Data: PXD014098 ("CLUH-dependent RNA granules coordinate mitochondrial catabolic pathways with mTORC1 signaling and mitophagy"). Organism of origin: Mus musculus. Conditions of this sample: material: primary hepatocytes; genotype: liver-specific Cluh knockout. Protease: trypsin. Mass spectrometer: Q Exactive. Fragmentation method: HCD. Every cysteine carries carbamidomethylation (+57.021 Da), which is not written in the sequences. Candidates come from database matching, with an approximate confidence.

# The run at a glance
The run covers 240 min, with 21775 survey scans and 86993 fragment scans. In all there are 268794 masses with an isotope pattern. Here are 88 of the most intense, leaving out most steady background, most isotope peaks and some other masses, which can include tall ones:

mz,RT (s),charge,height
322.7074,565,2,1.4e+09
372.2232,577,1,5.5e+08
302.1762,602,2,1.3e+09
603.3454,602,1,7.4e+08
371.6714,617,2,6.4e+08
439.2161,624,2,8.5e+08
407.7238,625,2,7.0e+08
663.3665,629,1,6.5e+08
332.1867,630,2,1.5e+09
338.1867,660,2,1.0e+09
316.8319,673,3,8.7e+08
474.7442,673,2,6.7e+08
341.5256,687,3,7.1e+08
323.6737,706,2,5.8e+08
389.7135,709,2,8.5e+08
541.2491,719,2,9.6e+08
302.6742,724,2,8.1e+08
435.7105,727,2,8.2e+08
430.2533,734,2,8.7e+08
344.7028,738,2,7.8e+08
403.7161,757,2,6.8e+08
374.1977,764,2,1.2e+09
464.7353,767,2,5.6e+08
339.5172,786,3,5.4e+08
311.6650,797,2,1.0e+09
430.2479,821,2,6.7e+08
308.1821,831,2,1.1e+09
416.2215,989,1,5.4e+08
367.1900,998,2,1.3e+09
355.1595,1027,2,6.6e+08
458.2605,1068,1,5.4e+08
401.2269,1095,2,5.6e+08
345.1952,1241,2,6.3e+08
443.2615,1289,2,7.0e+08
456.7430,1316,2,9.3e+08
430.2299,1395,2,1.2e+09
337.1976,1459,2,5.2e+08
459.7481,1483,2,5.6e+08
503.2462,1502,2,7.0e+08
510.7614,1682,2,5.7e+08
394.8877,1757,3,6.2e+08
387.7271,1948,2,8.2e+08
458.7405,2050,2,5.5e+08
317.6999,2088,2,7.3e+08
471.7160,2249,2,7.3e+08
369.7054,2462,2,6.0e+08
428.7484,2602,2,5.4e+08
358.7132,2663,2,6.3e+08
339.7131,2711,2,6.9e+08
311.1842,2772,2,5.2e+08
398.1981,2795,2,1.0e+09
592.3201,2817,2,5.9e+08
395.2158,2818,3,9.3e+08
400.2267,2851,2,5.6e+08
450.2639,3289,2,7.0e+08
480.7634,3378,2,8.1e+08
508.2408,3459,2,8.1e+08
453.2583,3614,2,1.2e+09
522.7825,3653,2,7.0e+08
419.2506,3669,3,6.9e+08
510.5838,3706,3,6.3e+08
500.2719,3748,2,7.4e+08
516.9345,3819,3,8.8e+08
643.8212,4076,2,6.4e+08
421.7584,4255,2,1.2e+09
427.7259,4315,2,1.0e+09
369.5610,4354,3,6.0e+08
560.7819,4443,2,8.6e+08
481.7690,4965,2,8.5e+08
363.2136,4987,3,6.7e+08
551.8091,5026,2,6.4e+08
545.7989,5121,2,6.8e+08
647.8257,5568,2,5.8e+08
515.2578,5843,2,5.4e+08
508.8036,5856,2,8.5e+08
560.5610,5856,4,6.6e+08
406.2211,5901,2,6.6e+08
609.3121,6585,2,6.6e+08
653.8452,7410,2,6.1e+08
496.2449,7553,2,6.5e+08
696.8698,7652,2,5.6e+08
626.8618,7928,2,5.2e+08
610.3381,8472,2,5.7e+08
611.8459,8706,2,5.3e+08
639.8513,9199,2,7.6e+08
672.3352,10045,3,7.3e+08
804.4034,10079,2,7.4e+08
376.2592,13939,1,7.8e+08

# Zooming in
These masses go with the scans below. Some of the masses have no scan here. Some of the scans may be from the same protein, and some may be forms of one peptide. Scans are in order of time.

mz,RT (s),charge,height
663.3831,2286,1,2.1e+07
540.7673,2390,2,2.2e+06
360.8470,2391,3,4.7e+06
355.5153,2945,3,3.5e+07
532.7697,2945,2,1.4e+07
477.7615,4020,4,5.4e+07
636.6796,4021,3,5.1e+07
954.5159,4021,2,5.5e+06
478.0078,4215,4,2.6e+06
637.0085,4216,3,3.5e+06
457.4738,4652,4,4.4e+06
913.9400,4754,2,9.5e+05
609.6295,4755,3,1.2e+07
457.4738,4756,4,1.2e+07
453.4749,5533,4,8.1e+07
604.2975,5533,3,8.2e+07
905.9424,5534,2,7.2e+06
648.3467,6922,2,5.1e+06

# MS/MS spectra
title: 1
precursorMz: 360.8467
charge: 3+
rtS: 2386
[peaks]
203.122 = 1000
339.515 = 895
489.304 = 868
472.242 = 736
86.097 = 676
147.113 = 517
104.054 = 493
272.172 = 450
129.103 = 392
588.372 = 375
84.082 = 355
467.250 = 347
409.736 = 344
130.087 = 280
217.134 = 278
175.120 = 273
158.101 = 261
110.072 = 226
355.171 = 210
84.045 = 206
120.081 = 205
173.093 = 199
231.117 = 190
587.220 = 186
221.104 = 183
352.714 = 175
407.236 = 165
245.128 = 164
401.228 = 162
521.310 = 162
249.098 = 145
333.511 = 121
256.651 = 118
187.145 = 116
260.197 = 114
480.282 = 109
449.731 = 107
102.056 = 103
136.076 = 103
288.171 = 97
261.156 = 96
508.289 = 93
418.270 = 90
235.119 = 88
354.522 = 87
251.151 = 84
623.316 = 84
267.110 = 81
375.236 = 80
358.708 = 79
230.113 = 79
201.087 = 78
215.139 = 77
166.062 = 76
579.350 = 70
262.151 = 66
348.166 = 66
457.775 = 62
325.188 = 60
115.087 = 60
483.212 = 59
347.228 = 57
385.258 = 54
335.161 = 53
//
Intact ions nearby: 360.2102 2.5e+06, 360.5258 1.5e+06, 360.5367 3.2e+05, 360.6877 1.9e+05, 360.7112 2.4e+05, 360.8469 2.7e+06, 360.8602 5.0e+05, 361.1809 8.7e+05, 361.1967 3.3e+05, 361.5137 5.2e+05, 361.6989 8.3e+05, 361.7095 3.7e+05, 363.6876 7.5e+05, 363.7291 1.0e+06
Suggested sequence: M(ox)DNYRIPR
Certainty: confident, 99%
Protein: Peroxisomal acyl-coenzyme A oxidase 1 (Acox1, Q9R0H0)
Peak labels: 86.097 [L/I immonium] | 104.054 [M immonium] | 136.076 [Y immonium] | 175.120 [y1] | 272.172 [y2] | 339.515 [parent-CH4SO^3] | 352.714 [y5^2] | 355.171 [parent-NH3^3] | 385.258 [y3] | 409.736 [y6^2] | 467.250 [y7^2]

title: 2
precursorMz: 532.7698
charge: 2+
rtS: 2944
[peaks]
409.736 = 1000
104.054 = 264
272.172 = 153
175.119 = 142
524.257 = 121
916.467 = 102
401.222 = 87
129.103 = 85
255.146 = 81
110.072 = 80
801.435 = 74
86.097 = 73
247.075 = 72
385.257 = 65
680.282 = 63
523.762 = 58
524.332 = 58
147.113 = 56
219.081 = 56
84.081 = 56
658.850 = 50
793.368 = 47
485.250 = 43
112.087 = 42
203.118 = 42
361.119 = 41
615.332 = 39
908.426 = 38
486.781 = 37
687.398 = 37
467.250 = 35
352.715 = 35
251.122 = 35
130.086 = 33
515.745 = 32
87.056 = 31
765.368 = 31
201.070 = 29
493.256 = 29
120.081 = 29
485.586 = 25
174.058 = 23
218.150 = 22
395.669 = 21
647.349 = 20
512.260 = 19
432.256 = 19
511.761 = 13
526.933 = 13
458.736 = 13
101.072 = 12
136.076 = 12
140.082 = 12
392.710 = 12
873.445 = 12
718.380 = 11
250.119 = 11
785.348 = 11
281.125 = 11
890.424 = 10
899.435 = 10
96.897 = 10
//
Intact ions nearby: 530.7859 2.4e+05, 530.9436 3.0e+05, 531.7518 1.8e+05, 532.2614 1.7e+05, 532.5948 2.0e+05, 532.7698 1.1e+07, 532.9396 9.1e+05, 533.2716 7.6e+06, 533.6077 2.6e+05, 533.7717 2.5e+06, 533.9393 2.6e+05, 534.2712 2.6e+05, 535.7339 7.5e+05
Compared with scan 1, the neutral mass is about 15.99 Da lighter. Shared peaks include scan 1's y1, y2, y3, y5^2, y6^2 and y7^2.
Suggested sequence: MDNYRIPR
Certainty: confident, 99%
Protein: Peroxisomal acyl-coenzyme A oxidase 1 (Acox1, Q9R0H0)
Peak labels: 86.097 [L/I immonium] | 87.056 [N immonium] | 104.054 [M immonium] | 112.087 [R-NH3 immonium] | 136.076 [Y immonium] | 175.119 [y1] | 219.081 [a2] | 247.075 [b2] | 255.146 [y2-NH3] | 272.172 [y2] | 352.715 [y5^2] | 361.119 [b3] | 385.257 [y3] | 401.222 [y6-NH3^2] | 409.736 [y6^2] | 458.736 [y7-NH3^2] | 467.250 [y7^2] | 523.762 [parent-H2O^2] | 524.257 [parent-NH3^2] | 524.332 [y4-NH3] | 680.282 [b5] | 687.398 [y5-NH3] | 765.368 [a6] | 793.368 [b6] | 801.435 [y6-NH3] | 890.424 [b7] | 916.467 [y7-NH3]

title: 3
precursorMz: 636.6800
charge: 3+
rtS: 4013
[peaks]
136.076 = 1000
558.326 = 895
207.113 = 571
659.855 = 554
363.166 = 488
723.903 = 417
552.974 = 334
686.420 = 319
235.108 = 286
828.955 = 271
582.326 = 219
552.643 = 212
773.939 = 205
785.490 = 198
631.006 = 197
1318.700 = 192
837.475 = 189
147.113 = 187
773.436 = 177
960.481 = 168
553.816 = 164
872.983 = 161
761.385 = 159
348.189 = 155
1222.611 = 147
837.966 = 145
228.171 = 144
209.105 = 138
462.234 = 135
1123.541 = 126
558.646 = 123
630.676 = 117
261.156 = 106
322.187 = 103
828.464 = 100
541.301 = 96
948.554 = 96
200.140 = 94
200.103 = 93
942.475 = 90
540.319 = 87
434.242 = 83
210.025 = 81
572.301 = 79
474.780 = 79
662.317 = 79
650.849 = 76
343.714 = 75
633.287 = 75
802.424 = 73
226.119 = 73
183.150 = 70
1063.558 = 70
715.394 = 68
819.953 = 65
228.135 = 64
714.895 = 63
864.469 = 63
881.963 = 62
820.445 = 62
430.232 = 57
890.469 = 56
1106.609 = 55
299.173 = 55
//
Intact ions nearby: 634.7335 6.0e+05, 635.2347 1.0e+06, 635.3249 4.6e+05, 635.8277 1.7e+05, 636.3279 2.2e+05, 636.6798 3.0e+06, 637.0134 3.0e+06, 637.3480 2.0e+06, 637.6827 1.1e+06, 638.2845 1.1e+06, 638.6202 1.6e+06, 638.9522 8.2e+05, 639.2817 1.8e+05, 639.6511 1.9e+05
Suggested sequence: YAQVKPDGTYVKPLSNK
Certainty: confident, 99%
Protein: Peroxisomal acyl-coenzyme A oxidase 1 (Acox1, Q9R0H0)
Peak labels: 136.076 [Y immonium] | 147.113 [y1] | 200.103 [internal AQ] | 200.140 [internal QV-CO] | 207.113 [a2] | 228.135 [internal QV] | 228.171 [internal VK] | 235.108 [b2] | 261.156 [y2] | 299.173 [internal AQV] | 343.714 [y6^2] | 348.189 [y3] | 363.166 [b3] | 434.242 [a4] | 462.234 [b4] | 474.780 [y8^2] | 540.319 [y5-H2O] | 541.301 [y5-NH3] | 553.816 [y10^2] | 558.326 [y5] | 558.646 [y15^3] | 582.326 [y16^3] | 630.676 [parent-H2O^3] | 631.006 [parent-NH3^3] | 633.287 [internal PDGTYV] | 650.849 [y12-H2O^2] | 659.855 [y12^2] | 686.420 [y6] | 714.895 [y13-H2O^2] | 715.394 [y13-NH3^2] | 723.903 [y13^2] | 773.436 [y14^2] | 773.939 [y14^2 13C] | 785.490 [y7] | 828.464 [y15-H2O^2] | 828.955 [y15-NH3^2] | 864.469 [y16-NH3^2] | 872.983 [y16^2] | 942.475 [b9-H2O] | 948.554 [y8] | 960.481 [b9] | 1123.541 [b10] | 1222.611 [b11] | 1318.700 [y12]

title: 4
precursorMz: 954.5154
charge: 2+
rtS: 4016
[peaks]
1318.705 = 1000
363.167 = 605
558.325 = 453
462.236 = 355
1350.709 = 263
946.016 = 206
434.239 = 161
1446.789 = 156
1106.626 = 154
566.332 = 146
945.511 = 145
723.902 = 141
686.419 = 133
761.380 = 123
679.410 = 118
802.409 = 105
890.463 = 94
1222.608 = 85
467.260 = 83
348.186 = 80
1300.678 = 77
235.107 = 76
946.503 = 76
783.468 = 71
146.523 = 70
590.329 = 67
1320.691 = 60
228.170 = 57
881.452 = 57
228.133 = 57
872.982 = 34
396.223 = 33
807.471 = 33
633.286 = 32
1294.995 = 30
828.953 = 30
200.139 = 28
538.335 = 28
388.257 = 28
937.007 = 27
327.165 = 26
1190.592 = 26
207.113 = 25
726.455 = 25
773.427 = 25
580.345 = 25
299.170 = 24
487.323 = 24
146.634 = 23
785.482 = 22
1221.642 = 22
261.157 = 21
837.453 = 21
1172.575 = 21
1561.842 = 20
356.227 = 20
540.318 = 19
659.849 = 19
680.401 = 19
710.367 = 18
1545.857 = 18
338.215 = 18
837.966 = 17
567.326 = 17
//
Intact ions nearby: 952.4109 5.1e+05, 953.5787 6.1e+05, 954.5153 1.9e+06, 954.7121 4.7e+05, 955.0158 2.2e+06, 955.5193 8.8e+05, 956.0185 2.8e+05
The same neutral mass as scan 3, in a different charge state and at about the same time. Recurring here: that scan's y5, y6, y7, y12, y12^2, y13^2, y14^2 and y16^2.
Suggested sequence: YAQVKPDGTYVKPLSNK
Certainty: confident, 99%
Protein: Peroxisomal acyl-coenzyme A oxidase 1 (Acox1, Q9R0H0)
Peak labels: 200.139 [internal QV-CO] | 207.113 [a2] | 228.133 [internal QV] | 228.170 [internal VK] | 235.107 [b2] | 261.157 [y2] | 299.170 [internal AQV] | 348.186 [y3] | 356.227 [internal QVK] | 363.167 [b3] | 434.239 [a4] | 462.236 [b4] | 540.318 [y5-H2O] | 558.325 [y5] | 590.329 [b5] | 633.286 [internal PDGTYV] | 659.849 [y12^2] | 686.419 [y6] | 723.902 [y13^2] | 773.427 [y14^2] | 785.482 [y7] | 802.409 [b7] | 828.953 [y15-NH3^2] | 837.453 [y15^2] | 872.982 [y16^2] | 881.452 [b16^2] | 945.511 [parent-H2O^2] | 946.016 [parent-NH3^2] | 1106.626 [y10] | 1221.642 [y11] | 1222.608 [b11] | 1300.678 [y12-H2O] | 1318.705 [y12] | 1350.709 [b12] | 1446.789 [y13] | 1545.857 [y14]

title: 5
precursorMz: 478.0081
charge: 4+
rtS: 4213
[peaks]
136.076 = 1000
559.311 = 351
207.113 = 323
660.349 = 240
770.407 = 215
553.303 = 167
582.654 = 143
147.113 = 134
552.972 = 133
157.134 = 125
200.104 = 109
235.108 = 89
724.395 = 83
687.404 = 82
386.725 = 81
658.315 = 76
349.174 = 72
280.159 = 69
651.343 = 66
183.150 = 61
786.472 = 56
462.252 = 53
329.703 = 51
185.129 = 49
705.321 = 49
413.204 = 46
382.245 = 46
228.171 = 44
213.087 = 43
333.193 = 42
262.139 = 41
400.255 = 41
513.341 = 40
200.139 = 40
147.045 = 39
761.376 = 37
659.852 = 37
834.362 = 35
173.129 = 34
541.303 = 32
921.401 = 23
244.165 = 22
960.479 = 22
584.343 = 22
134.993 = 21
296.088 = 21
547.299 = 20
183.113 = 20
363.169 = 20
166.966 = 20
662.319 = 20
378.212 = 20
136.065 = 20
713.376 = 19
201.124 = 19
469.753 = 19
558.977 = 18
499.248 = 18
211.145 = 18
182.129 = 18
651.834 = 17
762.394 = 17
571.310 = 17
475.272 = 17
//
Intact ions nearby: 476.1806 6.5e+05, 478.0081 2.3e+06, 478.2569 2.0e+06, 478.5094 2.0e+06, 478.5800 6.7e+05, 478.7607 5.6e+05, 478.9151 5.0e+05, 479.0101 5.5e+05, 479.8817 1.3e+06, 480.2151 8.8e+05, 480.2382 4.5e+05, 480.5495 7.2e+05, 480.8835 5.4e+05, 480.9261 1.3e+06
Against scan 3, this peptide measures about 0.99 Da heavier. Recurring here: that scan's b2, b3, b9 and y1. Shifted by that mass: scan 3's y2 to 262.139, y3 to 349.174, y5 to 559.311, y6 to 687.404, y7 to 786.472.
Suggested sequence: YAQVKPDGTYVKPLSN(deam)K
Certainty: confident, 99%
Protein: Peroxisomal acyl-coenzyme A oxidase 1 (Acox1, Q9R0H0)
Peak labels: 136.076 [Y immonium] | 147.113 [y1] | 173.129 [internal LS-CO] | 183.113 [internal LS-H2O] | 183.150 [internal PL-CO] | 200.104 [internal AQ] | 201.124 [internal LS] | 207.113 [a2] | 211.145 [internal PL] | 213.087 [internal PD] | 228.171 [internal VK] | 235.108 [b2] | 262.139 [y2] | 280.159 [y5^2] | 349.174 [y3] | 363.169 [b3] | 413.204 [internal PLSN(deam)] | 462.252 [y4] | 475.272 [y8^2] | 541.303 [y5-H2O] | 558.977 [y15^3] | 559.311 [y5] | 582.654 [y16^3] | 651.343 [y12-H2O^2] | 651.834 [y12-NH3^2] | 660.349 [y12^2] | 687.404 [y6] | 724.395 [b13^2] | 786.472 [y7] | 960.479 [b9]

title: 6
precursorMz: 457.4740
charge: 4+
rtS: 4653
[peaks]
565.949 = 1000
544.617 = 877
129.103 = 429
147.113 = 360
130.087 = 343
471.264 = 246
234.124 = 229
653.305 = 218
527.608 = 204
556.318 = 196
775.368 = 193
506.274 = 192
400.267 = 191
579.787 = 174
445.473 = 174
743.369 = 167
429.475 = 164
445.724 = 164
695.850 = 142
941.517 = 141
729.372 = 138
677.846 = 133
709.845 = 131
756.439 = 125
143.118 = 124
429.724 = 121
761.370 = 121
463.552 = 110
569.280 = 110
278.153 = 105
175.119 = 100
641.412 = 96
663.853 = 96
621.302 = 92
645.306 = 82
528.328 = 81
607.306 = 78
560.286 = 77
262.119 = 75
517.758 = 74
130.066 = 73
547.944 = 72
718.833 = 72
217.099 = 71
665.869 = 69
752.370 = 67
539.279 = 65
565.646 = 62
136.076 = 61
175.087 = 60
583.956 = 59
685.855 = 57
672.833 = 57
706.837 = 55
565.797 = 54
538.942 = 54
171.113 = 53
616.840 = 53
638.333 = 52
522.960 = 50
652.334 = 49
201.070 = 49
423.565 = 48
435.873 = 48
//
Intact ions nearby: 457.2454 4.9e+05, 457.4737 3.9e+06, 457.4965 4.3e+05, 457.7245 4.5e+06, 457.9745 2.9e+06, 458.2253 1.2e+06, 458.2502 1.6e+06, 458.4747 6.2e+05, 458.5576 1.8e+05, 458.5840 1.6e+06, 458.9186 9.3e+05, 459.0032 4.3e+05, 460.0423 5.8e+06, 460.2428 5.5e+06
Suggested sequence: MDNYRIPRENM(ox)LMK
Certainty: leaning, 80%
Close rivals: M(ox)DNYRIPRENMLMK - doubtful, 15%
Protein: Peroxisomal acyl-coenzyme A oxidase 1 (Acox1, Q9R0H0)
Peak labels (top candidate): 129.103 [y1-H2O] | 130.087 [y1-NH3] | 136.076 [Y immonium] | 147.113 [y1] | 278.153 [y2] | 517.758 [y8^2] | 527.608 [y12^3] | 565.949 [y13^3] | 645.306 [b10^2] | 775.368 [b12^2]

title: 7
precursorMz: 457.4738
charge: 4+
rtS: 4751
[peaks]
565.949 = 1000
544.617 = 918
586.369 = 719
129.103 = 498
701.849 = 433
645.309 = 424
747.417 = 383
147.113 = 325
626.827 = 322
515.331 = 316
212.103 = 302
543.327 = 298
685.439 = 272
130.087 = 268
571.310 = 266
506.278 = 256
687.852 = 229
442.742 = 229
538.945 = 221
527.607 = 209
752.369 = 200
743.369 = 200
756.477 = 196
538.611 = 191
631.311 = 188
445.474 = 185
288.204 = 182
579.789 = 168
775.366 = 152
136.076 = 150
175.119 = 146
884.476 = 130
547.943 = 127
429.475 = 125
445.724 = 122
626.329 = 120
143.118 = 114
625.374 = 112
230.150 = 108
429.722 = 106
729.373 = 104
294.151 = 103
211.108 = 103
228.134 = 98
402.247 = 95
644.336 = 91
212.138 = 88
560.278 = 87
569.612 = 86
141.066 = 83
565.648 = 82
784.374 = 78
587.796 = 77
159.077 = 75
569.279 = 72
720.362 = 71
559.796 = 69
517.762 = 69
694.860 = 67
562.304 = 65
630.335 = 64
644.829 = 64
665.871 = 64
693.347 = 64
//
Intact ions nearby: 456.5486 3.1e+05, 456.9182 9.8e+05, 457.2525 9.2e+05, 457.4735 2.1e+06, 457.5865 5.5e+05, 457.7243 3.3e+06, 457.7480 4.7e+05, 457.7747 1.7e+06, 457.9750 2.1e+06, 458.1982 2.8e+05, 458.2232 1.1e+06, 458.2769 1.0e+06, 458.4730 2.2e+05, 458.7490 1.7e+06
Suggested sequence: MDNYRIPRENMLM(ox)K
Certainty: tentative, 55%
Close rivals: MDNYRIPRENM(ox)LMK - doubtful, 35%
Protein: Peroxisomal acyl-coenzyme A oxidase 1 (Acox1, Q9R0H0)
Peak labels (top candidate): 129.103 [y1-H2O] | 130.087 [y1-NH3] | 136.076 [Y immonium] | 147.113 [y1] | 230.150 [y2-CH4SO] | 294.151 [y2] | 517.762 [y8^2] | 527.607 [y12^3] | 565.949 [y13^3] | 645.309 [b10^2]
Apparently also in the isolation window: GTAVALNIR/2 at m/z 457.77, with 159.077 [b2] | 175.119 [y1] | 288.204 [y2] | 402.247 [y3] | 515.331 [y4] | 586.369 [y5] | 685.439 [y6] | 756.477 [y7]

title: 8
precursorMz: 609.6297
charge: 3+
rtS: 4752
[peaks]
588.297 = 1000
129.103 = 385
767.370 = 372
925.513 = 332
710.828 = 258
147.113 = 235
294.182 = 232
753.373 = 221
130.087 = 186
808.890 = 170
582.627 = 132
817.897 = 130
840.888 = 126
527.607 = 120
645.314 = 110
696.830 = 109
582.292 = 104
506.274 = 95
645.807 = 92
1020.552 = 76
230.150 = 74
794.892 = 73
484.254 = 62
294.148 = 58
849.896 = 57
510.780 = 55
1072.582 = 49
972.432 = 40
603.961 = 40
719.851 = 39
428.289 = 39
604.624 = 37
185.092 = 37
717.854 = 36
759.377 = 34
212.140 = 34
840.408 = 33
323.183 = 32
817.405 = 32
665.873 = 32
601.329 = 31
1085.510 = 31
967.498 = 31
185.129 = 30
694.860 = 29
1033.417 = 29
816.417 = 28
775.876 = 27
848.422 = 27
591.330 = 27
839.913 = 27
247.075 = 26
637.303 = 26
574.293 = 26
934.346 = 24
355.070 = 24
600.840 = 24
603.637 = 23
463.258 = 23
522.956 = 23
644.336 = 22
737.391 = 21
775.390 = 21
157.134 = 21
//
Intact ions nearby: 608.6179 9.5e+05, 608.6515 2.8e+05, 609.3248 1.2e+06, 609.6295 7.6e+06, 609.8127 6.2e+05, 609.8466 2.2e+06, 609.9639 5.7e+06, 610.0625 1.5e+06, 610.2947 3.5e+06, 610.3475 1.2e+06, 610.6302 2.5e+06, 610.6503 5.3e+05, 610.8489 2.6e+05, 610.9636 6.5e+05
Suggested sequence: MDNYRIPRENMLM(ox)K
Certainty: confident, 99%
Protein: Peroxisomal acyl-coenzyme A oxidase 1 (Acox1, Q9R0H0)
Peak labels: 129.103 [y1-H2O] | 130.087 [y1-NH3] | 147.113 [y1] | 230.150 [y2-CH4SO] | 247.075 [b2] | 294.148 [y2] | 527.607 [y12^3] | 588.297 [parent-CH4SO^3] | 603.961 [parent-NH3^3] | 645.314 [b10^2] | 710.828 [b11^2] | 767.370 [b12^2] | 816.417 [y13-CH4SO^2] | 839.913 [y13-NH3^2] | 840.408 [y13-NH3^2 13C] | 840.888 [b13^2] | 848.422 [y13^2]

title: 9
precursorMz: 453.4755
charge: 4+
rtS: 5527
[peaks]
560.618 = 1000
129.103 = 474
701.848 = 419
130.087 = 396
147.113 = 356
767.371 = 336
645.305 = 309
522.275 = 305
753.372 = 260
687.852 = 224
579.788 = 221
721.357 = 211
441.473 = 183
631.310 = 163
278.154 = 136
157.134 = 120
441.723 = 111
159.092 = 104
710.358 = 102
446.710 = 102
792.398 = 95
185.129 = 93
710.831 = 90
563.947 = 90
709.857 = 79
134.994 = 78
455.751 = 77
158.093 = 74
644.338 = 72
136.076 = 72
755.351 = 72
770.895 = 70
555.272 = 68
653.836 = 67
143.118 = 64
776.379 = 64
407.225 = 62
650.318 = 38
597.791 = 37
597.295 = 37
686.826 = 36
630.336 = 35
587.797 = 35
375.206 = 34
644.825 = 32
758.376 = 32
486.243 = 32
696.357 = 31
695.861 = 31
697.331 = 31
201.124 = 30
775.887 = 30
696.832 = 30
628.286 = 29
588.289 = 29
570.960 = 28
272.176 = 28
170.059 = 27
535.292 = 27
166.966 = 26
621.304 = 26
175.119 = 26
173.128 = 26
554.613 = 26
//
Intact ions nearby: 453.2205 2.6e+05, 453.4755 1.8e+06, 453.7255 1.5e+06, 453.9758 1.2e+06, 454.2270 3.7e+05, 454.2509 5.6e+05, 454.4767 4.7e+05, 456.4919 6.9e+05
Compared with scan 8, this peptide measures about 15.99 Da lighter. Recurring here: that scan's b10^2, b11^2, b12^2 and y1. Moved by the same mass: that scan's y2 to 278.154.
Suggested sequence: MDNYRIPRENMLMK
Certainty: fairly confident, 90%
Protein: Peroxisomal acyl-coenzyme A oxidase 1 (Acox1, Q9R0H0)
Peak labels: 129.103 [y1-H2O] | 130.087 [y1-NH3] | 136.076 [Y immonium] | 147.113 [y1] | 278.154 [y2] | 522.275 [y4] | 560.618 [y13^3] | 588.289 [b9^2] | 628.286 [internal PRENM] | 645.305 [b10^2] | 710.831 [b11^2] | 767.371 [b12^2]

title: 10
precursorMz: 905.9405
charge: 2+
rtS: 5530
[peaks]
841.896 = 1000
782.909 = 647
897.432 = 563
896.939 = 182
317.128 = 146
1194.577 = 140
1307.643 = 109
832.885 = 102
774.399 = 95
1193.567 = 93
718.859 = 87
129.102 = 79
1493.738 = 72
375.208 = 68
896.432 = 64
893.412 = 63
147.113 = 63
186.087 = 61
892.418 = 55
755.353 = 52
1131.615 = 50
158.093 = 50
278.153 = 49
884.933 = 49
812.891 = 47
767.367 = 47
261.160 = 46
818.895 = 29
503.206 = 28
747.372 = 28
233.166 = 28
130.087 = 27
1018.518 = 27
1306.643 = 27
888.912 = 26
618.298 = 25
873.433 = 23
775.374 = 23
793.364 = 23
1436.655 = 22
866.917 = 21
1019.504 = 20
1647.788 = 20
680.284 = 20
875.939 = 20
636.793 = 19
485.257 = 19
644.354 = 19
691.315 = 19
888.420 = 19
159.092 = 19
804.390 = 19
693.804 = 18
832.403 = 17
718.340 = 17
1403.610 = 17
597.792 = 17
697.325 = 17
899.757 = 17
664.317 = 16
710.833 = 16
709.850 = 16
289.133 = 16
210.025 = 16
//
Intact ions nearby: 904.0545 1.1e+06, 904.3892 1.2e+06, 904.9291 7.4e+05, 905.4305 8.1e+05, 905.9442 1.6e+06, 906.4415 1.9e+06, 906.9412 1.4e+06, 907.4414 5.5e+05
Same neutral mass as scan 9, in a different charge state and at about the same time. Recurring here: that scan's b11^2, b12^2, y1 and y2.
Suggested sequence: MDNYRIPRENMLMK
Certainty: confident, 99%
Protein: Peroxisomal acyl-coenzyme A oxidase 1 (Acox1, Q9R0H0)
Peak labels: 129.102 [y1-H2O] | 130.087 [y1-NH3] | 147.113 [y1] | 278.153 [y2] | 636.793 [b10-NH3^2] | 644.354 [y10^2] | 680.284 [b5] | 710.833 [b11^2] | 767.367 [b12^2] | 774.399 [y12-NH3^2] | 782.909 [y12^2] | 793.364 [b6] | 832.885 [b13^2] | 896.939 [parent-H2O^2] | 897.432 [parent-NH3^2] | 1018.518 [y8] | 1131.615 [y9] | 1403.610 [b11-NH3]

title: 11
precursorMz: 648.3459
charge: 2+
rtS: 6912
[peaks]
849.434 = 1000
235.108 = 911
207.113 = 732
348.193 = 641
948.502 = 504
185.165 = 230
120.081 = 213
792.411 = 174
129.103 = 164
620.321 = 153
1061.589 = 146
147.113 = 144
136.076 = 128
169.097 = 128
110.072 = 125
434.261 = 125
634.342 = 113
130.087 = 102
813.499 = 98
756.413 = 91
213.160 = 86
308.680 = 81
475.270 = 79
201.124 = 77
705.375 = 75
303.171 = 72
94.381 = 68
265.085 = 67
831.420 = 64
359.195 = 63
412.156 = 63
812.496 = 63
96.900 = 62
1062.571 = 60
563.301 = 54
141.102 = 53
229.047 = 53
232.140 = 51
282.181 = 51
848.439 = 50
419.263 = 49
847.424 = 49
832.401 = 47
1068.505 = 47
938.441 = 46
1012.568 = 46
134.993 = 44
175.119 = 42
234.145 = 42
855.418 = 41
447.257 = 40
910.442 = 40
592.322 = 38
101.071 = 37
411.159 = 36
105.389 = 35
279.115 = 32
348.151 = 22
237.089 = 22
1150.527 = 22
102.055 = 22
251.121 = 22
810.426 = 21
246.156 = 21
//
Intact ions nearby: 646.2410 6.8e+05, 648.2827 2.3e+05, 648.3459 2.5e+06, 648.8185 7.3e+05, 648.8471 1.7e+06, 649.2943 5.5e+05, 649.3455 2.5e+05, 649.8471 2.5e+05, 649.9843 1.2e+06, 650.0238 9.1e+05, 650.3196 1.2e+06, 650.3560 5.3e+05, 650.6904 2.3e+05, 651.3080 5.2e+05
Suggested sequence: SFLVGSAAQ(deam)SLSK
Certainty: confident, 99%
Protein: Peroxisomal acyl-coenzyme A oxidase 1 (Acox1, Q9R0H0)
Peak labels: 120.081 [F immonium] | 129.103 [y1-H2O] | 130.087 [y1-NH3] | 147.113 [y1] | 185.165 [internal LV-CO] | 201.124 [internal SL] | 207.113 [a2] | 213.160 [internal LV] | 234.145 [y2] | 235.108 [b2] | 348.193 [b3] | 419.263 [a4] | 434.261 [y4] | 447.257 [b4] | 563.301 [y5] | 634.342 [y6] | 705.375 [y7] | 792.411 [y8] | 831.420 [y9-H2O] | 832.401 [y9-NH3] | 849.434 [y9] | 948.502 [y10] | 1061.589 [y11]

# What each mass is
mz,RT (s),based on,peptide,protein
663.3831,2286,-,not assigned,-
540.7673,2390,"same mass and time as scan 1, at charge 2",M(ox)DNYRIPR,Acox1
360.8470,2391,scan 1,M(ox)DNYRIPR,Acox1
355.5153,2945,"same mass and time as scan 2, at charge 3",MDNYRIPR,Acox1
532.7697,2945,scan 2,MDNYRIPR,Acox1
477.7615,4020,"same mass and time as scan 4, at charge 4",YAQVKPDGTYVKPLSNK,Acox1
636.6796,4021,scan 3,YAQVKPDGTYVKPLSNK,Acox1
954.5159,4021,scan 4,YAQVKPDGTYVKPLSNK,Acox1
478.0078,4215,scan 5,YAQVKPDGTYVKPLSN(deam)K,Acox1
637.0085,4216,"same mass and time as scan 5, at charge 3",YAQVKPDGTYVKPLSN(deam)K,Acox1
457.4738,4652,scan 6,MDNYRIPRENM(ox)LMK (site uncertain),Acox1
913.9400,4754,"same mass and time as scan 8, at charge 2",MDNYRIPRENMLM(ox)K,Acox1
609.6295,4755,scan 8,MDNYRIPRENMLM(ox)K,Acox1
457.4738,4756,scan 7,MDNYRIPRENMLM(ox)K (site uncertain),Acox1
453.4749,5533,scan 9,MDNYRIPRENMLMK,Acox1
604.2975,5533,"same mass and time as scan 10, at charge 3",MDNYRIPRENMLMK,Acox1
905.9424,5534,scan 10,MDNYRIPRENMLMK,Acox1
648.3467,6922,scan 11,SFLVGSAAQ(deam)SLSK,Acox1

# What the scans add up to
- Scans 1, 2, 3, 4, 5, 6, 7, 8, 9, 10 and 11: 4 peptides of Peroxisomal acyl-coenzyme A oxidase 1 (Acox1, Q9R0H0). These scans cover residues 242-272 and 283-295 of its 661 residues.